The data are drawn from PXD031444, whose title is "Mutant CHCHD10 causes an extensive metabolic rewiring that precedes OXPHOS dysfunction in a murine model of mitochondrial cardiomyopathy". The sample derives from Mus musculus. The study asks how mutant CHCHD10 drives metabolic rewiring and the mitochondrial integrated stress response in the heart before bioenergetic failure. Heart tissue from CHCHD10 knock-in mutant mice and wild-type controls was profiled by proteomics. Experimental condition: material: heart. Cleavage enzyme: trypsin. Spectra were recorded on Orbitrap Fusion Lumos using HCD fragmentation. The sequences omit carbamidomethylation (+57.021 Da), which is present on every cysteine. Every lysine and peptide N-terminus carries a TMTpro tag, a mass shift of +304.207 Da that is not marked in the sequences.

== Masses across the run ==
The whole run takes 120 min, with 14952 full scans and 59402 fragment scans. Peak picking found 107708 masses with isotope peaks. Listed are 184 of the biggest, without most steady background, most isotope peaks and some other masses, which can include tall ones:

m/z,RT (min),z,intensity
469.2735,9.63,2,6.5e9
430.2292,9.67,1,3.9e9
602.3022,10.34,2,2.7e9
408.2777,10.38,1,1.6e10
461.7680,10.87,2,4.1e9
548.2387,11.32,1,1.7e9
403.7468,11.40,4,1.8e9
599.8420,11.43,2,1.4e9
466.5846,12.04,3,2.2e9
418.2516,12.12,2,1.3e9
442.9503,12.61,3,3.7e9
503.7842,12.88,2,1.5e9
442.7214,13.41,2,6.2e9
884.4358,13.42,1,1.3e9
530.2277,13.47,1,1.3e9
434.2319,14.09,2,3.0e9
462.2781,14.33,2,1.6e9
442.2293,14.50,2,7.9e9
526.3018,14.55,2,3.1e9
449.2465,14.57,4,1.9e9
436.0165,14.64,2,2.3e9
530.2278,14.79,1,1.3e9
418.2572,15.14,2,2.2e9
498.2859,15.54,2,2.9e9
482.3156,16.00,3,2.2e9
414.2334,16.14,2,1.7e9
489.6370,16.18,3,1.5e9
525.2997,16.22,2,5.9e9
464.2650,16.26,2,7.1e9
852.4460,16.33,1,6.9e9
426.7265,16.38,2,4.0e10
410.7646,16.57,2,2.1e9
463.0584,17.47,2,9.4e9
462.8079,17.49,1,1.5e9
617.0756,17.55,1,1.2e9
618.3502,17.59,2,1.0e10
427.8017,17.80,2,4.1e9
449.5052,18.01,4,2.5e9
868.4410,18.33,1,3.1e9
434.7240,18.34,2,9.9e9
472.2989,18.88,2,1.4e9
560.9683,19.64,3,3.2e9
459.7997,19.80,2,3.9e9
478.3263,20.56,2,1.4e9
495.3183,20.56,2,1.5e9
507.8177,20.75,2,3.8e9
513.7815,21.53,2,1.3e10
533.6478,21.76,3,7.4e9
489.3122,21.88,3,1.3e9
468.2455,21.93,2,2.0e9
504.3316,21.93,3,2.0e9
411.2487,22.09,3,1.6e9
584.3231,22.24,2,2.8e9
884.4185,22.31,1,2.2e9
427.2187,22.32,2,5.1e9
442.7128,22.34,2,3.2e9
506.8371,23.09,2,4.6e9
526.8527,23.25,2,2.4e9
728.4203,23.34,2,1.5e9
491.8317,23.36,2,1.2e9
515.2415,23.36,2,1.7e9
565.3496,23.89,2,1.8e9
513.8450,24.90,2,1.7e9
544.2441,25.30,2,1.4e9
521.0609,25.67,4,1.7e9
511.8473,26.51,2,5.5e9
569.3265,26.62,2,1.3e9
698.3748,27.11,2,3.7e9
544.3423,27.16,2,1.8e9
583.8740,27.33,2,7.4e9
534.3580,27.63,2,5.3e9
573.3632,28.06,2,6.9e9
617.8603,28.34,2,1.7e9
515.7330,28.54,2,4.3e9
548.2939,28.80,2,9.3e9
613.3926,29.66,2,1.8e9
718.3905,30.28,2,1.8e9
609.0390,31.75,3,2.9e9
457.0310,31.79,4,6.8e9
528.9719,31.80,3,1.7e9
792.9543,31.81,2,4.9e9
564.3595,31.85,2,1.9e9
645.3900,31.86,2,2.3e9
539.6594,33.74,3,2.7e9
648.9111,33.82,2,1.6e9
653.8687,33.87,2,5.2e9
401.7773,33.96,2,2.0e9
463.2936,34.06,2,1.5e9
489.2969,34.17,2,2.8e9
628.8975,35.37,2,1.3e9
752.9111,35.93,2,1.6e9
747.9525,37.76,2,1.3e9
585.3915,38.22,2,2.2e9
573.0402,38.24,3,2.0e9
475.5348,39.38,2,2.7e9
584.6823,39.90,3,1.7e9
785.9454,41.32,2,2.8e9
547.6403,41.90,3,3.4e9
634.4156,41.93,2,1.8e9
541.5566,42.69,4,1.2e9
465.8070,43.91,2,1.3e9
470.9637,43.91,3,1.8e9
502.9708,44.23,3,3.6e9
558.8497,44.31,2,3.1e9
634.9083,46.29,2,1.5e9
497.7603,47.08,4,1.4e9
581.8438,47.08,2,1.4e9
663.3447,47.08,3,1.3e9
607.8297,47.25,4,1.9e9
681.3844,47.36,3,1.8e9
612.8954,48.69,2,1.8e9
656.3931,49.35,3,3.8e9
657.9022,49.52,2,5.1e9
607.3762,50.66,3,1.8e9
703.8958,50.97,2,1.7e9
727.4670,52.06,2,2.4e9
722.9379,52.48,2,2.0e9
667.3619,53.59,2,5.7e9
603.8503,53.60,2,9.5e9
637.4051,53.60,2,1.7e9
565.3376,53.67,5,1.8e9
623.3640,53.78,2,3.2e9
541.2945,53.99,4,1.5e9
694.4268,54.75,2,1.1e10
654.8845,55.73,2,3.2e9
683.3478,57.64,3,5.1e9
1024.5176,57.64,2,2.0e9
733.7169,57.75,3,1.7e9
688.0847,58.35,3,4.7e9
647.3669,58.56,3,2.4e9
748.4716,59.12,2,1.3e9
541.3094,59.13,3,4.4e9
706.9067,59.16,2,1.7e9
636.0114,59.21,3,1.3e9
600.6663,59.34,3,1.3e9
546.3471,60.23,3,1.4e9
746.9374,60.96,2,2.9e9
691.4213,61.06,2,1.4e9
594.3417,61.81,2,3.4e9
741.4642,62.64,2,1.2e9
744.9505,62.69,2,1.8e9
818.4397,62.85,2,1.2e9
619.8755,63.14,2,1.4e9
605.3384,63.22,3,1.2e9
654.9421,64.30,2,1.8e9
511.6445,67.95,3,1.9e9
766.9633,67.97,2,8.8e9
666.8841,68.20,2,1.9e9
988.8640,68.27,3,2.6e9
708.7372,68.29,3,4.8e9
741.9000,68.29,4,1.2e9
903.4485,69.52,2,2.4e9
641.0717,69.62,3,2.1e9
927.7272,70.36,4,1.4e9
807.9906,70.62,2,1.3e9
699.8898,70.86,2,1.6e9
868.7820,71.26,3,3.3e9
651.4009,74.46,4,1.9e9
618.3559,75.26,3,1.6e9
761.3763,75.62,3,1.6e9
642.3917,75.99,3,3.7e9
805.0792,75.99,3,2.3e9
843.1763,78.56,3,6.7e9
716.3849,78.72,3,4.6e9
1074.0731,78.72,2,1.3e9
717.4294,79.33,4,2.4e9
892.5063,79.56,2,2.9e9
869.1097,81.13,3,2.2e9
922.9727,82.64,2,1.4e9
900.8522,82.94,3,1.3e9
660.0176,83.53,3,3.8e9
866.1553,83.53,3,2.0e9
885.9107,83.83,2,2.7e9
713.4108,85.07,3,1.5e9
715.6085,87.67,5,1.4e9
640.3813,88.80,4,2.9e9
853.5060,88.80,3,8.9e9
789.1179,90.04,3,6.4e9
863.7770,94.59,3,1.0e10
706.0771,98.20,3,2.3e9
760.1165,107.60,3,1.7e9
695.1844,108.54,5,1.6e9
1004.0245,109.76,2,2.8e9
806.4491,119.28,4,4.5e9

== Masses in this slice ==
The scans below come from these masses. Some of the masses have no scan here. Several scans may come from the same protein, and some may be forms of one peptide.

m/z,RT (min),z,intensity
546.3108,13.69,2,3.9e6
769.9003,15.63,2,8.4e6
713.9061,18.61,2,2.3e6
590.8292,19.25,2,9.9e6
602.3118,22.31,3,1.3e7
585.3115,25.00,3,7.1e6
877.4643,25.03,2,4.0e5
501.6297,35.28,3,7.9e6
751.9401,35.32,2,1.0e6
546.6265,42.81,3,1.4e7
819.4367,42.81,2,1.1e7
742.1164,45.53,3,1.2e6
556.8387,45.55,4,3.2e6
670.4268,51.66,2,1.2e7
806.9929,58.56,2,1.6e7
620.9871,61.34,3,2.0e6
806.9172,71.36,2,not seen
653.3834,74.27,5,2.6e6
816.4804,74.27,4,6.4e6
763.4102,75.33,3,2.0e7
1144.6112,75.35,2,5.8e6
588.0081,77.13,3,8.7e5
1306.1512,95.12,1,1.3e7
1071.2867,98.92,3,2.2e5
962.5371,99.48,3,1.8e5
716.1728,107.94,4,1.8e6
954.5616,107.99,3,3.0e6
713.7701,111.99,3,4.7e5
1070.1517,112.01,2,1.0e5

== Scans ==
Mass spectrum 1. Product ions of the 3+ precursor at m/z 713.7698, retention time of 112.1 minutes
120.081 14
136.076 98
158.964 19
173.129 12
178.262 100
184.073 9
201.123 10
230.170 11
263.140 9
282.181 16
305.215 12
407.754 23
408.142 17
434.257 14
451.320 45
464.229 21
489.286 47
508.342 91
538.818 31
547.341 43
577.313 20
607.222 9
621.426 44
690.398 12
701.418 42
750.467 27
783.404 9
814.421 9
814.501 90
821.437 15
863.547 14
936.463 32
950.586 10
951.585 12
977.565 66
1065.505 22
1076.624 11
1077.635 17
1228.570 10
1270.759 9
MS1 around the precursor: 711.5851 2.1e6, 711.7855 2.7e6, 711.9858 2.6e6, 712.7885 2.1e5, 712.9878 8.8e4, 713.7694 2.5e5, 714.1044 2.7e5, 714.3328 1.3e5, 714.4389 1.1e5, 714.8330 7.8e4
Candidate sequences:
#1 EIPGIYVLSLEIGK	confident
Protein: Palmitoyl-protein thioesterase 1 (Ppt1, O88531)
Labelled peaks:
120.081 14 unassigned
136.076 98 immonium Y
158.964 19 unassigned
173.129 12 int LS-CO
178.262 100 unassigned
184.073 9 unassigned
201.123 10 int LS
230.170 11 unassigned
263.140 9 int YV
282.181 16 unassigned
305.215 12 intact tag
407.754 23 unassigned
408.142 17 unassigned
434.257 14 b1
451.320 45 y1
464.229 21 unassigned
489.286 47 unassigned
508.342 91 y2
538.818 31 unassigned
547.341 43 b2
577.313 20 unassigned
607.222 9 unassigned
621.426 44 y3
690.398 12 unassigned
701.418 42 b4
750.467 27 y4
783.404 9 unassigned
814.421 9 unassigned
814.501 90 b5
821.437 15 unassigned
863.547 14 y5
936.463 32 unassigned
950.586 10 y6
951.585 12 y6 M+1
977.565 66 b6
1065.505 22 unassigned
1076.624 11 b7
1077.635 17 unassigned
1228.570 10 unassigned
1270.759 9 unassigned

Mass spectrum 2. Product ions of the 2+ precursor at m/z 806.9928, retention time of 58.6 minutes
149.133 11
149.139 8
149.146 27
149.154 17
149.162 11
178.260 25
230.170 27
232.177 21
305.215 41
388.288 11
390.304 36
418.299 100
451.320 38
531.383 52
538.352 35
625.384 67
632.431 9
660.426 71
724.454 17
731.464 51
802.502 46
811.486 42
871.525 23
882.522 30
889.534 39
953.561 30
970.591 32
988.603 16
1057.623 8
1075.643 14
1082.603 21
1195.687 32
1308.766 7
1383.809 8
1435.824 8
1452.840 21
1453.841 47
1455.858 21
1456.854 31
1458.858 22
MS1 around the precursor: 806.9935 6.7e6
Candidate sequences:
#1 LLEAASVSSK	confident
Protein: Desmoplakin (Dsp, E9Q557)
Labelled peaks:
149.133 11 unassigned
149.139 8 unassigned
149.146 27 unassigned
149.154 17 unassigned
149.162 11 unassigned
178.260 25 unassigned
230.170 27 unassigned
232.177 21 unassigned
305.215 41 intact tag
388.288 11 unassigned
390.304 36 a1
418.299 100 b1
451.320 38 y1
531.383 52 b2
538.352 35 y2
625.384 67 y3
632.431 9 a3
660.426 71 b3
724.454 17 y4
731.464 51 b4
802.502 46 b5
811.486 42 y5
871.525 23 b6-H2O
882.522 30 y6
889.534 39 b6
953.561 30 y7
970.591 32 b7-H2O
988.603 16 b7
1057.623 8 b8-H2O
1075.643 14 b8
1082.603 21 y8
1195.687 32 y9
1308.766 7 unassigned
1383.809 8 unassigned
1435.824 8 unassigned
1452.840 21 unassigned
1453.841 47 unassigned
1455.858 21 unassigned
1456.854 31 unassigned
1458.858 22 unassigned

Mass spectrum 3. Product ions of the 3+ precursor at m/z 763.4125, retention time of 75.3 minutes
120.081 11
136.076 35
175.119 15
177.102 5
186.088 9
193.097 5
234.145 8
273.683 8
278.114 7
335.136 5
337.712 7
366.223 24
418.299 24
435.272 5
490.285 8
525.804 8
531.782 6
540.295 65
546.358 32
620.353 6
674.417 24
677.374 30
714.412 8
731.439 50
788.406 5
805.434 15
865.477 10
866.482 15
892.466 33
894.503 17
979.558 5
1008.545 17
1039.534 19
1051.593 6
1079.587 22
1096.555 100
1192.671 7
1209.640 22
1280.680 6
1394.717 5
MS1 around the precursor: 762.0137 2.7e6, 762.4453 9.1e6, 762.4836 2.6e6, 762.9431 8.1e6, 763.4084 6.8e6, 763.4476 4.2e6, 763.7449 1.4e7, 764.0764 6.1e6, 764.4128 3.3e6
Candidate sequences:
#1 LQQGYNAIGFSQGGQFLR	confident
Protein: Palmitoyl-protein thioesterase 1 (Ppt1, O88531)
Labelled peaks:
120.081 11 immonium F
136.076 35 immonium Y
175.119 15 y1
177.102 5 unassigned
186.088 9 int QG
193.097 5 unassigned
234.145 8 unassigned
273.683 8 unassigned
278.114 7 int YN
335.136 5 int GYN
337.712 7 unassigned
366.223 24 unassigned
418.299 24 b1
435.272 5 y3
490.285 8 unassigned
525.804 8 unassigned
531.782 6 unassigned
540.295 65 unassigned
546.358 32 b2
620.353 6 y5
674.417 24 b3
677.374 30 y6
714.412 8 b4-NH3
731.439 50 b4
788.406 5 y7-NH3
805.434 15 y7
865.477 10 unassigned
866.482 15 unassigned
892.466 33 y8
894.503 17 b5
979.558 5 unassigned
1008.545 17 b6
1039.534 19 y9
1051.593 6 a7
1079.587 22 b7
1096.555 100 y10
1192.671 7 b8
1209.640 22 y11
1280.680 6 y12
1394.717 5 y13

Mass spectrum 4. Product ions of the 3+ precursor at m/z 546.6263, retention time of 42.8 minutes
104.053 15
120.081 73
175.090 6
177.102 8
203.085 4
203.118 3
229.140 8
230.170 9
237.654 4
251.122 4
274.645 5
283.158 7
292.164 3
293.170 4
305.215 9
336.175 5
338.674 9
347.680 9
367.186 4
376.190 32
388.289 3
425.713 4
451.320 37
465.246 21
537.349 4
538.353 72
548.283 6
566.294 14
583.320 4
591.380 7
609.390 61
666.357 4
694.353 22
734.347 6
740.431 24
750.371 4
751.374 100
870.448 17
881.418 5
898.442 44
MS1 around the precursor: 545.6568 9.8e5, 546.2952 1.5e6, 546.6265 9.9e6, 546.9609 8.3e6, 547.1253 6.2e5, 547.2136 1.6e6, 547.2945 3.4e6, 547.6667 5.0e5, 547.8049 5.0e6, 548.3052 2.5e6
Candidate sequences:
#1 CTQGFMASK	confident
Protein: Vitronectin (Vtn, P29788)
Labelled peaks:
104.053 15 immonium M
120.081 73 immonium F
175.090 6 int MA-CO
177.102 8 unassigned
203.085 4 int MA
203.118 3 unassigned
229.140 8 unassigned
230.170 9 unassigned
237.654 4 unassigned
251.122 4 unassigned
274.645 5 unassigned
283.158 7 unassigned
292.164 3 unassigned
293.170 4 unassigned
305.215 9 intact tag
336.175 5 unassigned
338.674 9 unassigned
347.680 9 unassigned
367.186 4 unassigned
376.190 32 unassigned
388.289 3 unassigned
425.713 4 unassigned
451.320 37 y1
465.246 21 b1
537.349 4 unassigned
538.353 72 y2
548.283 6 b2-H2O
566.294 14 b2
583.320 4 unassigned
591.380 7 y3-H2O
609.390 61 y3
666.357 4 a3
694.353 22 b3
734.347 6 b4-NH3
740.431 24 y4
750.371 4 unassigned
751.374 100 b4
870.448 17 a5
881.418 5 b5-NH3
898.442 44 b5

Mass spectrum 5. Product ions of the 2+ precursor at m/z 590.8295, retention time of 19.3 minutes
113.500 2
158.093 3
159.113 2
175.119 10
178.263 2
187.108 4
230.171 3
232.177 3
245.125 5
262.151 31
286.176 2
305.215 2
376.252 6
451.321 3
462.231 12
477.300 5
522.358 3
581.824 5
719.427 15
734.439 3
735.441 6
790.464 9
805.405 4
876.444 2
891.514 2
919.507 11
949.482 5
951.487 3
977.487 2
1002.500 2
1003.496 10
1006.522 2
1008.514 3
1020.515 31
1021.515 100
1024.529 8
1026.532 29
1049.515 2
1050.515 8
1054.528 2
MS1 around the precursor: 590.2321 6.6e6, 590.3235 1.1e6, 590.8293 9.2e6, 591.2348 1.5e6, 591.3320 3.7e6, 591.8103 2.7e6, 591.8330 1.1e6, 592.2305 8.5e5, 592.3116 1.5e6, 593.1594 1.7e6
Candidate sequences:
#1 ATLEAESR	confident
Protein: Desmoplakin (Dsp, E9Q557)
Labelled peaks:
113.500 2 unassigned
158.093 3 y1-NH3
159.113 2 unassigned
175.119 10 y1
178.263 2 unassigned
187.108 4 unassigned
230.171 3 unassigned
232.177 3 unassigned
245.125 5 y2-NH3
262.151 31 y2
286.176 2 unassigned
305.215 2 intact tag
376.252 6 b1
451.321 3 unassigned
462.231 12 y4
477.300 5 b2
522.358 3 unassigned
581.824 5 prec-H2O 2+
719.427 15 b4
734.439 3 unassigned
735.441 6 unassigned
790.464 9 b5
805.405 4 y7
876.444 2 unassigned
891.514 2 a6
919.507 11 b6
949.482 5 unassigned
951.487 3 unassigned
977.487 2 unassigned
1002.500 2 unassigned
1003.496 10 unassigned
1006.522 2 unassigned
1008.514 3 unassigned
1020.515 31 unassigned
1021.515 100 unassigned
1024.529 8 unassigned
1026.532 29 unassigned
1049.515 2 unassigned
1050.515 8 unassigned
1054.528 2 unassigned

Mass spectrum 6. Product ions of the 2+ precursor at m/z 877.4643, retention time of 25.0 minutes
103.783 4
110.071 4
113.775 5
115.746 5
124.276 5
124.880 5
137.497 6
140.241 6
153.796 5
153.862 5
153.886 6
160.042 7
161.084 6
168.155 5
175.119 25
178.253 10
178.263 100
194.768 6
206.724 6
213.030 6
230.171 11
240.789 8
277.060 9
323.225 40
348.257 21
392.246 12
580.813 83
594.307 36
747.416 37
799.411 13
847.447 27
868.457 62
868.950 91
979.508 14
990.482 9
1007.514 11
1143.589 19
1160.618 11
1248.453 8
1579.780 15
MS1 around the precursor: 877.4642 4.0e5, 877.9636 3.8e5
Candidate sequences:
#1 SSDGAREPQFISR	fairly confident
Protein: Vitronectin (Vtn, P29788)
Labelled peaks:
103.783 4 unassigned
110.071 4 unassigned
113.775 5 unassigned
115.746 5 unassigned
124.276 5 unassigned
124.880 5 unassigned
137.497 6 unassigned
140.241 6 unassigned
153.796 5 unassigned
153.862 5 unassigned
153.886 6 unassigned
160.042 7 unassigned
161.084 6 unassigned
168.155 5 unassigned
175.119 25 y1
178.253 10 unassigned
178.263 100 unassigned
194.768 6 unassigned
206.724 6 unassigned
213.030 6 unassigned
230.171 11 unassigned
240.789 8 unassigned
277.060 9 unassigned
323.225 40 unassigned
348.257 21 unassigned
392.246 12 b1
580.813 83 y10 2+
594.307 36 b3
747.416 37 y6
799.411 13 unassigned
847.447 27 unassigned
868.457 62 prec-H2O 2+
868.950 91 prec-NH3 2+
979.508 14 a7
990.482 9 b7-NH3
1007.514 11 b7
1143.589 19 y10-NH3
1160.618 11 y10
1248.453 8 unassigned
1579.780 15 unassigned

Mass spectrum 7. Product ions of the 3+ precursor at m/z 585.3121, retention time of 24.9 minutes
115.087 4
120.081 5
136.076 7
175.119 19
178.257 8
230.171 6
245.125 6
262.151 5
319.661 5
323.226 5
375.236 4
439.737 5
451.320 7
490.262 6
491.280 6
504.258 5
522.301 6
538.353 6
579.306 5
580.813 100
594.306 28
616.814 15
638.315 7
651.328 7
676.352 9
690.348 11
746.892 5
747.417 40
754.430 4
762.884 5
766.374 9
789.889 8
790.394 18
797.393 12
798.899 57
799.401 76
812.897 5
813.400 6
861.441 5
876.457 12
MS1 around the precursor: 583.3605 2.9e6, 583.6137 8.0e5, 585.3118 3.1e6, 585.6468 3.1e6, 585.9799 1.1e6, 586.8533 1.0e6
Same neutral mass as scan 6, in a different charge state and at about the same time. Shared peaks include that scan's b3, y1, y6 and y10 2+.
Candidate sequences:
#1 SSDGAREPQFISR	confident
Protein: Vitronectin (Vtn, P29788)
Labelled peaks:
115.087 4 unassigned
120.081 5 immonium F
136.076 7 unassigned
175.119 19 y1
178.257 8 unassigned
230.171 6 unassigned
245.125 6 y2-NH3
262.151 5 y2
319.661 5 unassigned
323.226 5 unassigned
375.236 4 y3
439.737 5 b6 2+
451.320 7 unassigned
490.262 6 unassigned
491.280 6 unassigned
504.258 5 b7 2+
522.301 6 y4
538.353 6 unassigned
579.306 5 prec-H2O 3+
580.813 100 y10 2+
594.306 28 b3
616.814 15 b9 2+
638.315 7 unassigned
651.328 7 b4
676.352 9 unassigned
690.348 11 b10 2+
746.892 5 b11 2+
747.417 40 y6
754.430 4 unassigned
762.884 5 unassigned
766.374 9 unassigned
789.889 8 unassigned
790.394 18 unassigned
797.393 12 unassigned
798.899 57 unassigned
799.401 76 unassigned
812.897 5 unassigned
813.400 6 unassigned
861.441 5 b6-NH3
876.457 12 y7

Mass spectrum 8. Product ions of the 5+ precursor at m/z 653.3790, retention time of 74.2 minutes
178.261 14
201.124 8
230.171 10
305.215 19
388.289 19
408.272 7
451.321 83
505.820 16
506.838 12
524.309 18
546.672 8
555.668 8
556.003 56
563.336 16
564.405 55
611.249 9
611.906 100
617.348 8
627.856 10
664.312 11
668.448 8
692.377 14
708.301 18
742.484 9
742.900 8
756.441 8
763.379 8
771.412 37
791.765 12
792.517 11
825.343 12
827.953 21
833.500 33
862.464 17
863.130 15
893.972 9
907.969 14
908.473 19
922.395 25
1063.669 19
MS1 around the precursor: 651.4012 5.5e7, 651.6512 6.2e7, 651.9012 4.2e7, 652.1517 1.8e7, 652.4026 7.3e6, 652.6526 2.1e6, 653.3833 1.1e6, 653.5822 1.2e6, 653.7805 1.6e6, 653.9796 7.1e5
Candidate sequences:
#1 CIKDEETGLCLLPLKEK	fairly confident
Protein: Desmoplakin (Dsp, E9Q557)
Labelled peaks:
178.261 14 unassigned
201.124 8 unassigned
230.171 10 unassigned
305.215 19 intact tag
388.289 19 unassigned
408.272 7 y5 3+
451.321 83 y1
505.820 16 b3 2+
506.838 12 y3 2+
524.309 18 unassigned
546.672 8 unassigned
555.668 8 unassigned
556.003 56 unassigned
563.336 16 b4 2+
564.405 55 unassigned
611.249 9 unassigned
611.906 100 y5 2+
617.348 8 unassigned
627.856 10 b5 2+
664.312 11 unassigned
668.448 8 y6 2+
692.377 14 b6 2+
708.301 18 unassigned
742.484 9 unassigned
742.900 8 b7 2+
756.441 8 unassigned
763.379 8 unassigned
771.412 37 b8 2+
791.765 12 unassigned
792.517 11 unassigned
825.343 12 unassigned
827.953 21 b9 2+
833.500 33 unassigned
862.464 17 unassigned
863.130 15 unassigned
893.972 9 unassigned
907.969 14 b10 2+
908.473 19 b10 2+ M+1
922.395 25 unassigned
1063.669 19 unassigned

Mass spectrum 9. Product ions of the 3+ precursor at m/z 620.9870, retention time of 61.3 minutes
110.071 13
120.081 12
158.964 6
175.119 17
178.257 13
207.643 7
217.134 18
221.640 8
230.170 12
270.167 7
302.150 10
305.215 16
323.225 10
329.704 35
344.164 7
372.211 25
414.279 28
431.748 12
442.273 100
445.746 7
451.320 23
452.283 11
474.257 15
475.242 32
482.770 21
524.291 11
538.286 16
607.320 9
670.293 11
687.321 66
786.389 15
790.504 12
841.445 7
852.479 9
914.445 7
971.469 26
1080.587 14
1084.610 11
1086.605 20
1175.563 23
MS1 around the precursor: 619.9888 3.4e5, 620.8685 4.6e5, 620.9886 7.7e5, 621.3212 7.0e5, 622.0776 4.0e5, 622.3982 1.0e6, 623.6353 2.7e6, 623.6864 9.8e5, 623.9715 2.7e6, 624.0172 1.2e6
Candidate sequences:
#1 HPFGFGQVPDNWR	confident
Protein: Lysyl oxidase homolog 1 (Loxl1, P97873)
Labelled peaks:
110.071 13 immonium H
120.081 12 immonium F
158.964 6 unassigned
175.119 17 y1
178.257 13 unassigned
207.643 7 unassigned
217.134 18 unassigned
221.640 8 b1 2+
230.170 12 unassigned
270.167 7 b2 2+
302.150 10 int PFG
305.215 16 intact tag
323.225 10 unassigned
329.704 35 unassigned
344.164 7 y5 2+
372.211 25 b4 2+
414.279 28 a1
431.748 12 unassigned
442.273 100 b1
445.746 7 b5 2+
451.320 23 unassigned
452.283 11 unassigned
474.257 15 b6 2+
475.242 32 y3
482.770 21 unassigned
524.291 11 unassigned
538.286 16 b7 2+
607.320 9 unassigned
670.293 11 y5-NH3
687.321 66 y5
786.389 15 y6
790.504 12 unassigned
841.445 7 unassigned
852.479 9 unassigned
914.445 7 y7
971.469 26 y8
1080.587 14 unassigned
1084.610 11 unassigned
1086.605 20 unassigned
1175.563 23 y10

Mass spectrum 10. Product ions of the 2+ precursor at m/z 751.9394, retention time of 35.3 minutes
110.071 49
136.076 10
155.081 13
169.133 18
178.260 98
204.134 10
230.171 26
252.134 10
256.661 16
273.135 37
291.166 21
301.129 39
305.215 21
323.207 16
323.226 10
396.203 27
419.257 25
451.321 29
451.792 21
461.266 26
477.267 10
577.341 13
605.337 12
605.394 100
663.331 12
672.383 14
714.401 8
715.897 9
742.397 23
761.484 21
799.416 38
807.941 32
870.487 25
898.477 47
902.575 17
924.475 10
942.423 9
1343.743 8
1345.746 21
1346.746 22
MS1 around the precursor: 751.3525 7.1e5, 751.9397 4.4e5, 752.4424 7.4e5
Candidate sequences:
#1 NWHGVPGK	confident
Protein: Vitronectin (Vtn, P29788) (or a close relative)
Labelled peaks:
110.071 49 immonium H
136.076 10 unassigned
155.081 13 unassigned
169.133 18 unassigned
178.260 98 unassigned
204.134 10 unassigned
230.171 26 unassigned
252.134 10 unassigned
256.661 16 unassigned
273.135 37 unassigned
291.166 21 unassigned
301.129 39 unassigned
305.215 21 intact tag
323.207 16 unassigned
323.226 10 unassigned
396.203 27 unassigned
419.257 25 b1
451.321 29 y1
451.792 21 unassigned
461.266 26 unassigned
477.267 10 unassigned
577.341 13 a2
605.337 12 b2
605.394 100 y3
663.331 12 unassigned
672.383 14 unassigned
714.401 8 a3
715.897 9 unassigned
742.397 23 b3
761.484 21 y5
799.416 38 b4
807.941 32 unassigned
870.487 25 a5
898.477 47 b5
902.575 17 unassigned
924.475 10 unassigned
942.423 9 unassigned
1343.743 8 unassigned
1345.746 21 unassigned
1346.746 22 unassigned

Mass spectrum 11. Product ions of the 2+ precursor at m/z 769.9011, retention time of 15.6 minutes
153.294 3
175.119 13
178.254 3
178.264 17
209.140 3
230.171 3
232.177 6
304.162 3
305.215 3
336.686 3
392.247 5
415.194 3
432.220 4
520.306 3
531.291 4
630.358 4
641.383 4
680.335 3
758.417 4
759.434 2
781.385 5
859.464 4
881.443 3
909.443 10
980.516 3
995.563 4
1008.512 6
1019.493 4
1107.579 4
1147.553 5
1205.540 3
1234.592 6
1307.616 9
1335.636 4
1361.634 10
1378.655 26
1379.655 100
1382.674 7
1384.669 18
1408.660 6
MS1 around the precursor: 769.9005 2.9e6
Candidate sequences:
#1 SQCTQVVQER	confident
Protein: Desmoplakin (Dsp, E9Q557)
Labelled peaks:
153.294 3 unassigned
175.119 13 y1
178.254 3 unassigned
178.264 17 unassigned
209.140 3 unassigned
230.171 3 unassigned
232.177 6 unassigned
304.162 3 y2
305.215 3 intact tag
336.686 3 unassigned
392.247 5 b1
415.194 3 y3-NH3
432.220 4 y3
520.306 3 b2
531.291 4 y4
630.358 4 y5
641.383 4 unassigned
680.335 3 b3
758.417 4 y6
759.434 2 unassigned
781.385 5 b4
859.464 4 y7
881.443 3 a5
909.443 10 b5
980.516 3 a6
995.563 4 unassigned
1008.512 6 b6
1019.493 4 y8
1107.579 4 b7
1147.553 5 y9
1205.540 3 unassigned
1234.592 6 unassigned
1307.616 9 unassigned
1335.636 4 unassigned
1361.634 10 unassigned
1378.655 26 unassigned
1379.655 100 unassigned
1382.674 7 unassigned
1384.669 18 unassigned
1408.660 6 unassigned

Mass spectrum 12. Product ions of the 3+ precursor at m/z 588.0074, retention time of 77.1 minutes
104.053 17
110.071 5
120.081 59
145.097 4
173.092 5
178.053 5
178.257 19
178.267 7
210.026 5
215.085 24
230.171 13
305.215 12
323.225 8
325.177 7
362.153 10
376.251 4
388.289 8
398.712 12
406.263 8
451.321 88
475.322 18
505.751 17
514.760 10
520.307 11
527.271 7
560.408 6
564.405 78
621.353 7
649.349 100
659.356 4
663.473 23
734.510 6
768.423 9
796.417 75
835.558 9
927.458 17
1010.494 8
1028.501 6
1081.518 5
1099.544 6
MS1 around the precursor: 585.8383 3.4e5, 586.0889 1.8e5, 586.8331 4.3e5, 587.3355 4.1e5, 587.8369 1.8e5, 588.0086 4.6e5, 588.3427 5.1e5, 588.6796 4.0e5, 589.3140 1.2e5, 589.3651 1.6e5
Candidate sequences:
#1 TNEFMTAVLK	confident
Protein: Ubiquitin-like-conjugating enzyme ATG10 (Atg10, Q8R1P4)
Labelled peaks:
104.053 17 immonium M
110.071 5 unassigned
120.081 59 immonium F
145.097 4 int TA-CO
173.092 5 int TA
178.053 5 unassigned
178.257 19 unassigned
178.267 7 unassigned
210.026 5 unassigned
215.085 24 unassigned
230.171 13 unassigned
305.215 12 intact tag
323.225 8 unassigned
325.177 7 unassigned
362.153 10 unassigned
376.251 4 unassigned
388.289 8 unassigned
398.712 12 unassigned
406.263 8 b1
451.321 88 y1
475.322 18 unassigned
505.751 17 unassigned
514.760 10 unassigned
520.307 11 b2
527.271 7 unassigned
560.408 6 unassigned
564.405 78 y2
621.353 7 a3
649.349 100 b3
659.356 4 unassigned
663.473 23 y3
734.510 6 y4
768.423 9 a4
796.417 75 b4
835.558 9 y5
927.458 17 b5
1010.494 8 b6-H2O
1028.501 6 b6
1081.518 5 unassigned
1099.544 6 b7

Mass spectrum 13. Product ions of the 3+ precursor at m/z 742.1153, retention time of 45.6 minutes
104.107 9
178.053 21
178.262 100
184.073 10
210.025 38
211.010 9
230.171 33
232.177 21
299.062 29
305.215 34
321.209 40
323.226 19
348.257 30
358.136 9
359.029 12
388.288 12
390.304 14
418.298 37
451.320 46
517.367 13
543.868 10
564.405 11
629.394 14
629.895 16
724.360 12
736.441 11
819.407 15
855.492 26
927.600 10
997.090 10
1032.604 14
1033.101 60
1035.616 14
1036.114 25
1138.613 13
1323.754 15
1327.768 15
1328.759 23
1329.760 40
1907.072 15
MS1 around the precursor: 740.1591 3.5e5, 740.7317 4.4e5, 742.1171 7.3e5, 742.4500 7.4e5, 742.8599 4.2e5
Candidate sequences:
#1 IVHKGDECILK	confident
Protein: Desmoplakin (Dsp, E9Q557)
Labelled peaks:
104.107 9 unassigned
178.053 21 unassigned
178.262 100 unassigned
184.073 10 unassigned
210.025 38 unassigned
211.010 9 unassigned
230.171 33 unassigned
232.177 21 unassigned
299.062 29 unassigned
305.215 34 intact tag
321.209 40 unassigned
323.226 19 unassigned
348.257 30 unassigned
358.136 9 unassigned
359.029 12 unassigned
388.288 12 unassigned
390.304 14 a1
418.298 37 b1
451.320 46 y1
517.367 13 b2
543.868 10 b4 2+
564.405 11 y2
629.394 14 unassigned
629.895 16 b6 2+
724.360 12 unassigned
736.441 11 prec-NH3 3+
819.407 15 unassigned
855.492 26 unassigned
927.600 10 unassigned
997.090 10 unassigned
1032.604 14 unassigned
1033.101 60 unassigned
1035.616 14 unassigned
1036.114 25 unassigned
1138.613 13 y7
1323.754 15 unassigned
1327.768 15 unassigned
1328.759 23 unassigned
1329.760 40 unassigned
1907.072 15 unassigned

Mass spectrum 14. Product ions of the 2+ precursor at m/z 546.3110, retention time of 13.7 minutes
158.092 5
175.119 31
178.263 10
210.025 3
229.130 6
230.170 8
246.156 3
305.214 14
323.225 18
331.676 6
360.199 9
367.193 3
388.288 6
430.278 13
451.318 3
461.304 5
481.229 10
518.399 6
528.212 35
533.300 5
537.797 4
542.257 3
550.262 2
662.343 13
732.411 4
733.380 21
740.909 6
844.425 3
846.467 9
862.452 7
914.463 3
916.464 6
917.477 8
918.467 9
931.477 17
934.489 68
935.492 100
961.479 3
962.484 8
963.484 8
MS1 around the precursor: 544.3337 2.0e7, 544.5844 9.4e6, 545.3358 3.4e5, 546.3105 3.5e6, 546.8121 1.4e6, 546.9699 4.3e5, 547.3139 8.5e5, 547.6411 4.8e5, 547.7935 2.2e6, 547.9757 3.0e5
Candidate sequences:
#1 NNEALAR	confident
Protein: Integrin alpha-V (Itgav, P43406)
Labelled peaks:
158.092 5 y1-NH3
175.119 31 y1
178.263 10 unassigned
210.025 3 unassigned
229.130 6 y2-NH3
230.170 8 unassigned
246.156 3 y2
305.214 14 intact tag
323.225 18 unassigned
331.676 6 unassigned
360.199 9 unassigned
367.193 3 unassigned
388.288 6 unassigned
430.278 13 y4
451.318 3 unassigned
461.304 5 unassigned
481.229 10 unassigned
518.399 6 unassigned
528.212 35 unassigned
533.300 5 b2
537.797 4 prec-NH3 2+
542.257 3 unassigned
550.262 2 unassigned
662.343 13 b3
732.411 4 unassigned
733.380 21 b4
740.909 6 unassigned
844.425 3 unassigned
846.467 9 b5
862.452 7 unassigned
914.463 3 unassigned
916.464 6 unassigned
917.477 8 unassigned
918.467 9 unassigned
931.477 17 unassigned
934.489 68 unassigned
935.492 100 unassigned
961.479 3 unassigned
962.484 8 unassigned
963.484 8 unassigned

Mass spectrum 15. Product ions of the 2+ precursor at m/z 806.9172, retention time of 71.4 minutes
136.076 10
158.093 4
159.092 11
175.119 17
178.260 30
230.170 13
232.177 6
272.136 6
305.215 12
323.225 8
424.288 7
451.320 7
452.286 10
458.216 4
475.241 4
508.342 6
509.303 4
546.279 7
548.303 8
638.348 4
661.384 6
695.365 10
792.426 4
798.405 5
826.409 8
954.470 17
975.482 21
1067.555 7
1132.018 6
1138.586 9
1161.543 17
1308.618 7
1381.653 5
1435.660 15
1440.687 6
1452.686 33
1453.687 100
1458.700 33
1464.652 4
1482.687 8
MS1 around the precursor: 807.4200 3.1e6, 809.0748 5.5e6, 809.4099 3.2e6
Candidate sequences:
#1 FGEGMQLAWNR	confident
Protein: Desmoplakin (Dsp, E9Q557)
Labelled peaks:
136.076 10 unassigned
158.093 4 y1-NH3
159.092 11 immonium W
175.119 17 y1
178.260 30 unassigned
230.170 13 unassigned
232.177 6 unassigned
272.136 6 y2-NH3
305.215 12 intact tag
323.225 8 unassigned
424.288 7 a1
451.320 7 unassigned
452.286 10 b1
458.216 4 y3-NH3
475.241 4 y3
508.342 6 unassigned
509.303 4 b2
546.279 7 y4
548.303 8 unassigned
638.348 4 b3
661.384 6 unassigned
695.365 10 b4
792.426 4 unassigned
798.405 5 prec-NH3 2+
826.409 8 b5
954.470 17 b6
975.482 21 y8
1067.555 7 b7
1132.018 6 unassigned
1138.586 9 b8
1161.543 17 y10
1308.618 7 unassigned
1381.653 5 unassigned
1435.660 15 unassigned
1440.687 6 unassigned
1452.686 33 unassigned
1453.687 100 unassigned
1458.700 33 unassigned
1464.652 4 unassigned
1482.687 8 unassigned

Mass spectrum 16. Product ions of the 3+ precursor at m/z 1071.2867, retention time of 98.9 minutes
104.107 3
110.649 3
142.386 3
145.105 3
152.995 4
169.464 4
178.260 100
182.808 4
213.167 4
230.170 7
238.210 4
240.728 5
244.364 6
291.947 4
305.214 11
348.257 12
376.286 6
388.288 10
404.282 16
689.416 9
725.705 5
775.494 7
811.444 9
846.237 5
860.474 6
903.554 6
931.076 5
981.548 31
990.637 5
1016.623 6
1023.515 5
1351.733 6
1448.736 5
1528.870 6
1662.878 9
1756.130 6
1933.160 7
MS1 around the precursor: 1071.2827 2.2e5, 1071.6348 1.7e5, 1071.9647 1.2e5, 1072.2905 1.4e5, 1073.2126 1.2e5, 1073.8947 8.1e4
Candidate sequences:
#1 VLGDTLLTKPVDIAADGLPSPNQLR	fairly confident
Protein: 1-phosphatidylinositol 4,5-bisphosphate phosphodiesterase gamma-1 (Plcg1, Q62077)
Labelled peaks:
104.107 3 unassigned
110.649 3 unassigned
142.386 3 unassigned
145.105 3 unassigned
152.995 4 unassigned
169.464 4 unassigned
178.260 100 unassigned
182.808 4 unassigned
213.167 4 unassigned
230.170 7 unassigned
238.210 4 unassigned
240.728 5 unassigned
244.364 6 unassigned
291.947 4 unassigned
305.214 11 intact tag
348.257 12 unassigned
376.286 6 a1
388.288 10 unassigned
404.282 16 b1
689.416 9 b4
725.705 5 unassigned
775.494 7 b9 2+
811.444 9 y7
846.237 5 unassigned
860.474 6 unassigned
903.554 6 b6
931.076 5 b12 2+
981.548 31 y9
990.637 5 unassigned
1016.623 6 b7
1023.515 5 unassigned
1351.733 6 y13
1448.736 5 y14-H2O
1528.870 6 unassigned
1662.878 9 y16
1756.130 6 unassigned
1933.160 7 unassigned

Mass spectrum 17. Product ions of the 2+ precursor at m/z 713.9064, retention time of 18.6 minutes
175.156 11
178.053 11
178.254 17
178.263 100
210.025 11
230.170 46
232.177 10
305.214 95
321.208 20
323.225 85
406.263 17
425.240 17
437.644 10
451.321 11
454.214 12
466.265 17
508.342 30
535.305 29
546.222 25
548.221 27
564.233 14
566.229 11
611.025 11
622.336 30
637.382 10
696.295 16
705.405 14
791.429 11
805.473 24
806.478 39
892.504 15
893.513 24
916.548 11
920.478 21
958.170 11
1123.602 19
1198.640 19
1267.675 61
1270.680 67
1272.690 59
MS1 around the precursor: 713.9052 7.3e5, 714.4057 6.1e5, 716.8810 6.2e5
Candidate sequences:
#1 TESPAEGK	confident
Protein: Matrin-3 (Matr3, Q8K310)
Labelled peaks:
175.156 11 unassigned
178.053 11 unassigned
178.254 17 unassigned
178.263 100 unassigned
210.025 11 unassigned
230.170 46 unassigned
232.177 10 unassigned
305.214 95 intact tag
321.208 20 unassigned
323.225 85 unassigned
406.263 17 b1
425.240 17 unassigned
437.644 10 unassigned
451.321 11 y1
454.214 12 unassigned
466.265 17 unassigned
508.342 30 y2
535.305 29 b2
546.222 25 unassigned
548.221 27 unassigned
564.233 14 unassigned
566.229 11 unassigned
611.025 11 unassigned
622.336 30 b3
637.382 10 y3
696.295 16 unassigned
705.405 14 unassigned
791.429 11 unassigned
805.473 24 y5
806.478 39 unassigned
892.504 15 y6
893.513 24 unassigned
916.548 11 unassigned
920.478 21 unassigned
958.170 11 unassigned
1123.602 19 unassigned
1198.640 19 unassigned
1267.675 61 unassigned
1270.680 67 unassigned
1272.690 59 unassigned

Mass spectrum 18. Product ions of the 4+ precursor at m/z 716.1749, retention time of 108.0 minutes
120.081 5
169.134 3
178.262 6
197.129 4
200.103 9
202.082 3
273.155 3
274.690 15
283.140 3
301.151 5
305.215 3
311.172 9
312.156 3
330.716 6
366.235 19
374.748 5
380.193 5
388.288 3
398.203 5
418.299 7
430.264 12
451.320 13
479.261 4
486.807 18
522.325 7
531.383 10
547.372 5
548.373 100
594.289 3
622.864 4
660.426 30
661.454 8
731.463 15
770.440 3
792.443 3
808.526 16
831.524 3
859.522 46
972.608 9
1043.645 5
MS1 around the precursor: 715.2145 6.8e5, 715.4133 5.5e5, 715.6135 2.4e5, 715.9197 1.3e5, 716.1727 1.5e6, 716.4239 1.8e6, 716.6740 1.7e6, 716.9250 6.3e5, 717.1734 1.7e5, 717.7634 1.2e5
Candidate sequences:
#1 LLEAQLASGGVVDPVNSVFLPK	confident
Protein: Desmoplakin (Dsp, E9Q557)
Labelled peaks:
120.081 5 immonium F
169.134 3 int PV-CO
178.262 6 unassigned
197.129 4 int PV
200.103 9 int AQ
202.082 3 int NS
273.155 3 unassigned
274.690 15 y2 2+
283.140 3 int VNS-H2O
301.151 5 int VNS
305.215 3 intact tag
311.172 9 int PVN
312.156 3 int VDP
330.716 6 unassigned
366.235 19 unassigned
374.748 5 unassigned
380.193 5 unassigned
388.288 3 unassigned
398.203 5 int PVNS
418.299 7 b1
430.264 12 unassigned
451.320 13 y1
479.261 4 unassigned
486.807 18 unassigned
522.325 7 unassigned
531.383 10 b2
547.372 5 unassigned
548.373 100 y2
594.289 3 unassigned
622.864 4 unassigned
660.426 30 b3
661.454 8 y3
731.463 15 b4
770.440 3 unassigned
792.443 3 unassigned
808.526 16 y4
831.524 3 a5
859.522 46 b5
972.608 9 b6
1043.645 5 b7

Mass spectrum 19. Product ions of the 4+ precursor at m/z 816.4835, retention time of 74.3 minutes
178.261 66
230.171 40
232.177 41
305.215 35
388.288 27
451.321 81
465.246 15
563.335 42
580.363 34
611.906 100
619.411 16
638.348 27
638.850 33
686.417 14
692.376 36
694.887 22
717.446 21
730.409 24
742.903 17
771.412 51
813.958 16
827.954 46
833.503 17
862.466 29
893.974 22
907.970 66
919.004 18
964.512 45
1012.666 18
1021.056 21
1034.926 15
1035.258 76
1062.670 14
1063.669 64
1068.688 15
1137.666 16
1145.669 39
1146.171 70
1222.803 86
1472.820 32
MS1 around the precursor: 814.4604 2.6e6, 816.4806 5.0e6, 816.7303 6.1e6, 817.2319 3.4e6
The same neutral mass as scan 8, at another charge and at about the same time. The peaks in common include scan 8's b4 2+, b6 2+, b7 2+, b8 2+, b9 2+, b10 2+, y1 and y5 2+.
Candidate sequences:
#1 CIKDEETGLCLLPLKEK	fairly confident
Protein: Desmoplakin (Dsp, E9Q557)
Labelled peaks:
178.261 66 unassigned
230.171 40 unassigned
232.177 41 unassigned
305.215 35 intact tag
388.288 27 unassigned
451.321 81 y1
465.246 15 b1
563.335 42 b4 2+
580.363 34 y2
611.906 100 y5 2+
619.411 16 unassigned
638.348 27 unassigned
638.850 33 unassigned
686.417 14 unassigned
692.376 36 b6 2+
694.887 22 unassigned
717.446 21 unassigned
730.409 24 unassigned
742.903 17 b7 2+
771.412 51 b8 2+
813.958 16 unassigned
827.954 46 b9 2+
833.503 17 unassigned
862.466 29 unassigned
893.974 22 unassigned
907.970 66 b10 2+
919.004 18 unassigned
964.512 45 b11 2+
1012.666 18 y3
1021.056 21 b12 2+
1034.926 15 unassigned
1035.258 76 unassigned
1062.670 14 unassigned
1063.669 64 unassigned
1068.688 15 unassigned
1137.666 16 unassigned
1145.669 39 unassigned
1146.171 70 unassigned
1222.803 86 y5
1472.820 32 unassigned

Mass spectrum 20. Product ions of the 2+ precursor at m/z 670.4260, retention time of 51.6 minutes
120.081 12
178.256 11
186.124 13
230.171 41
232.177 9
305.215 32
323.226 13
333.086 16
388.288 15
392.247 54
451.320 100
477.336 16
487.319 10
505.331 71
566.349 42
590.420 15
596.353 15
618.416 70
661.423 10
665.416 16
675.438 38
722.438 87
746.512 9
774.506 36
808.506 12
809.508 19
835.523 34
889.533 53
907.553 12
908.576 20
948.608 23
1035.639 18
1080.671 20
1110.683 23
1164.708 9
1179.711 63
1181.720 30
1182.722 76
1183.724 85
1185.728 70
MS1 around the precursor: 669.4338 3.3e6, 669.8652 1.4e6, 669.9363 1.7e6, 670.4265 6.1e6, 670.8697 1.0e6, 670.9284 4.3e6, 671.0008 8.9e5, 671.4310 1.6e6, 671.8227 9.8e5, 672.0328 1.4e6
Candidate sequences:
#1 SLIGVDK	confident
Protein: Rab11 family-interacting protein 5 (Rab11fip5, Q6ZQ33)
Labelled peaks:
120.081 12 unassigned
178.256 11 unassigned
186.124 13 unassigned
230.171 41 unassigned
232.177 9 unassigned
305.215 32 intact tag
323.226 13 unassigned
333.086 16 unassigned
388.288 15 unassigned
392.247 54 b1
451.320 100 y1
477.336 16 a2
487.319 10 b2-H2O
505.331 71 b2
566.349 42 y2
590.420 15 a3
596.353 15 unassigned
618.416 70 b3
661.423 10 prec-H2O 2+
665.416 16 y3
675.438 38 b4
722.438 87 y4
746.512 9 a5
774.506 36 b5
808.506 12 unassigned
809.508 19 unassigned
835.523 34 y5
889.533 53 b6
907.553 12 unassigned
908.576 20 unassigned
948.608 23 y6
1035.639 18 unassigned
1080.671 20 unassigned
1110.683 23 unassigned
1164.708 9 unassigned
1179.711 63 unassigned
1181.720 30 unassigned
1182.722 76 unassigned
1183.724 85 unassigned
1185.728 70 unassigned

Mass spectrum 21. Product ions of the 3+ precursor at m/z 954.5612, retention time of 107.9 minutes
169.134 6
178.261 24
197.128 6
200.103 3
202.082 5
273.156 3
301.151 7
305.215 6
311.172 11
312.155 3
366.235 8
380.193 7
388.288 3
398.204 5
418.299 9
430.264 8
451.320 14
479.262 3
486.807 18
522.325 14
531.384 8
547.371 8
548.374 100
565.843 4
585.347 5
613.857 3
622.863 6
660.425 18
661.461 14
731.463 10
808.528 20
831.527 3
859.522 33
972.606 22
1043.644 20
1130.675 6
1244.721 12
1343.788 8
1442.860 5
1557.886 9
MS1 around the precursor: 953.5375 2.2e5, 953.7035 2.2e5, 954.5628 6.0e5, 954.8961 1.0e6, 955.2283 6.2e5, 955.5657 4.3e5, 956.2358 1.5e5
Same neutral mass as scan 18, in a different charge state and at about the same time. Shared peaks include scan 18's b4, b5, b6, b7, y1, y2, y3 and y4.
Candidate sequences:
#1 LLEAQLASGGVVDPVNSVFLPK	confident
Protein: Desmoplakin (Dsp, E9Q557)
Labelled peaks:
169.134 6 int PV-CO
178.261 24 unassigned
197.128 6 int PV
200.103 3 int AQ
202.082 5 int NS
273.156 3 unassigned
301.151 7 int VNS
305.215 6 intact tag
311.172 11 int PVN
312.155 3 int VDP
366.235 8 unassigned
380.193 7 unassigned
388.288 3 unassigned
398.204 5 int PVNS
418.299 9 b1
430.264 8 unassigned
451.320 14 y1
479.262 3 unassigned
486.807 18 unassigned
522.325 14 unassigned
531.384 8 b2
547.371 8 unassigned
548.374 100 y2
565.843 4 unassigned
585.347 5 unassigned
613.857 3 unassigned
622.863 6 unassigned
660.425 18 b3
661.461 14 y3
731.463 10 b4
808.528 20 y4
831.527 3 a5
859.522 33 b5
972.606 22 b6
1043.644 20 b7
1130.675 6 b8
1244.721 12 b10
1343.788 8 b11
1442.860 5 b12
1557.886 9 b13

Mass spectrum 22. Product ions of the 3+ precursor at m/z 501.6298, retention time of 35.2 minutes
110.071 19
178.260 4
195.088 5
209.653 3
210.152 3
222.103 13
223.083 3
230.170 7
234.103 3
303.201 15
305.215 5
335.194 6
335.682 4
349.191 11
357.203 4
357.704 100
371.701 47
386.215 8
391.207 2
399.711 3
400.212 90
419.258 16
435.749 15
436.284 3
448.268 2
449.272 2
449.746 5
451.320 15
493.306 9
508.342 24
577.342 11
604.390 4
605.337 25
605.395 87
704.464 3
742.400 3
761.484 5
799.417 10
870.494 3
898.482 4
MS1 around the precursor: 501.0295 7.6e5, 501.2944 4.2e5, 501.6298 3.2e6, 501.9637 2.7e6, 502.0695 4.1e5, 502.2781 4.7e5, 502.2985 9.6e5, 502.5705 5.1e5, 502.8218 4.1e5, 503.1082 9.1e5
The same neutral mass as scan 10, in a different charge state and at about the same time. Recurring here: scan 10's b1, b2, b3, b4, b5, y1, y3 and y5.
Candidate sequences:
#1 NWHGVPGK	confident
Protein: Vitronectin (Vtn, P29788) (or a close relative)
Labelled peaks:
110.071 19 immonium H
178.260 4 unassigned
195.088 5 int HG
209.653 3 unassigned
210.152 3 unassigned
222.103 13 unassigned
223.083 3 unassigned
230.170 7 unassigned
234.103 3 unassigned
303.201 15 y3 2+
305.215 5 intact tag
335.194 6 unassigned
335.682 4 unassigned
349.191 11 unassigned
357.203 4 unassigned
357.704 100 unassigned
371.701 47 b3 2+
386.215 8 unassigned
391.207 2 b4-H2O 2+
399.711 3 unassigned
400.212 90 b4 2+
419.258 16 b1
435.749 15 unassigned
436.284 3 unassigned
448.268 2 unassigned
449.272 2 unassigned
449.746 5 b5 2+
451.320 15 y1
493.306 9 unassigned
508.342 24 y2
577.342 11 a2
604.390 4 unassigned
605.337 25 b2
605.395 87 y3
704.464 3 y4
742.400 3 b3
761.484 5 y5
799.417 10 b4
870.494 3 a5
898.482 4 b5

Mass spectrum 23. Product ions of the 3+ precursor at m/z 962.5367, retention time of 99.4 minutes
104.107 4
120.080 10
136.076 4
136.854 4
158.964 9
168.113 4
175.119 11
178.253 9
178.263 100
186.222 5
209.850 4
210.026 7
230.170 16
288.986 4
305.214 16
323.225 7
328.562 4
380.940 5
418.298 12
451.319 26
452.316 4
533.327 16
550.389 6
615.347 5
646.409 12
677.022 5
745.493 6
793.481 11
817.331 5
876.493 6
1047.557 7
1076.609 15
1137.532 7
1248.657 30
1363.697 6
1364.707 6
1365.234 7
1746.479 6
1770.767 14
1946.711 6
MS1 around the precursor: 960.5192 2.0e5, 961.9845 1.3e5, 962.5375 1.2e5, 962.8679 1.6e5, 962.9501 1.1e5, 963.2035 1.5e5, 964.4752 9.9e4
Candidate sequences:
#1 IDIFPAKEN(deam)GDLSPFSGISLR	fairly confident
Protein: 1-phosphatidylinositol 4,5-bisphosphate phosphodiesterase gamma-1 (Plcg1, Q62077)
Labelled peaks:
104.107 4 unassigned
120.080 10 immonium F
136.076 4 unassigned
136.854 4 unassigned
158.964 9 unassigned
168.113 4 unassigned
175.119 11 y1
178.253 9 unassigned
178.263 100 unassigned
186.222 5 unassigned
209.850 4 unassigned
210.026 7 unassigned
230.170 16 unassigned
288.986 4 unassigned
305.214 16 intact tag
323.225 7 unassigned
328.562 4 unassigned
380.940 5 unassigned
418.298 12 b1
451.319 26 unassigned
452.316 4 unassigned
533.327 16 b2
550.389 6 unassigned
615.347 5 y6-NH3
646.409 12 b3
677.022 5 unassigned
745.493 6 unassigned
793.481 11 b4
817.331 5 unassigned
876.493 6 y8
1047.557 7 unassigned
1076.609 15 y10
1137.532 7 unassigned
1248.657 30 y12
1363.697 6 y13
1364.707 6 y13 M+1
1365.234 7 unassigned
1746.479 6 unassigned
1770.767 14 unassigned
1946.711 6 unassigned

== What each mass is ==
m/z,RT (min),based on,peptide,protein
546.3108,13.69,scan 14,NNEALAR,Itgav
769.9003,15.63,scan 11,SQCTQVVQER,Dsp
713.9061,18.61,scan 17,TESPAEGK,Matr3
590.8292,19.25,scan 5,ATLEAESR,Dsp
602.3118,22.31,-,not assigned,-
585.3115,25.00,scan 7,SSDGAREPQFISR,Vtn
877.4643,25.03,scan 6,SSDGAREPQFISR,Vtn
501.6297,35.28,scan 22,NWHGVPGK,Vtn (or a close relative)
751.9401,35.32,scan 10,NWHGVPGK,Vtn (or a close relative)
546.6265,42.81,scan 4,CTQGFMASK,Vtn
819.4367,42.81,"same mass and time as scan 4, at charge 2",CTQGFMASK,Vtn
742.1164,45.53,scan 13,IVHKGDECILK,Dsp
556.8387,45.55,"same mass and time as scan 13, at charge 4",IVHKGDECILK,Dsp
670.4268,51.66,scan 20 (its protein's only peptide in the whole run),SLIGVDK,Rab11fip5 (rests on one peptide)
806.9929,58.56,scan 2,LLEAASVSSK,Dsp
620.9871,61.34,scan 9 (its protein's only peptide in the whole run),HPFGFGQVPDNWR,Loxl1 (rests on one peptide)
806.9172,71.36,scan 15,FGEGMQLAWNR,Dsp
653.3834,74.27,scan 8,CIKDEETGLCLLPLKEK,Dsp
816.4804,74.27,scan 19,CIKDEETGLCLLPLKEK,Dsp
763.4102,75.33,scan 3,LQQGYNAIGFSQGGQFLR,Ppt1
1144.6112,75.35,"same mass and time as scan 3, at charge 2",LQQGYNAIGFSQGGQFLR,Ppt1
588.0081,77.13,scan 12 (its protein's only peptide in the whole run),TNEFMTAVLK,Atg10 (rests on one peptide)
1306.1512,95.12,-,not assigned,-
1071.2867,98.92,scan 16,VLGDTLLTKPVDIAADGLPSPNQLR,Plcg1
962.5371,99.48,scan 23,IDIFPAKEN(deam)GDLSPFSGISLR,Plcg1
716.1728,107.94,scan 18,LLEAQLASGGVVDPVNSVFLPK,Dsp
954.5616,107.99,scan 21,LLEAQLASGGVVDPVNSVFLPK,Dsp
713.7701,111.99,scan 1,EIPGIYVLSLEIGK,Ppt1
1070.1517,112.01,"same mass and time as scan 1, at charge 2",EIPGIYVLSLEIGK,Ppt1

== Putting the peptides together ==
- Scans 1 and 3: 2 peptides of Palmitoyl-protein thioesterase 1 (Ppt1, O88531). These scans cover residues 61-74 and 105-122 of its 306 residues.
- Scans 2, 5, 8, 11, 13, 15, 18, 19 and 21: 7 peptides of Desmoplakin (Dsp, E9Q557). These scans cover residues 107-117, 487-497, 1815-1824, 1853-1860, 2136-2157, 2445-2461 and 2814-2823 of its 2883 residues.
- Scans 4, 6, 7, 10 and 22: 3 peptides of Vitronectin (Vtn, P29788). These scans cover residues 28-36 and 324-344 of its 478 residues. 1 of the peptides could also come from a close relative.
- Scans 16 and 23: 2 peptides of 1-phosphatidylinositol 4,5-bisphosphate phosphodiesterase gamma-1 (Plcg1, Q62077). These scans cover residues 432-456 and 1209-1229 of its 1302 residues.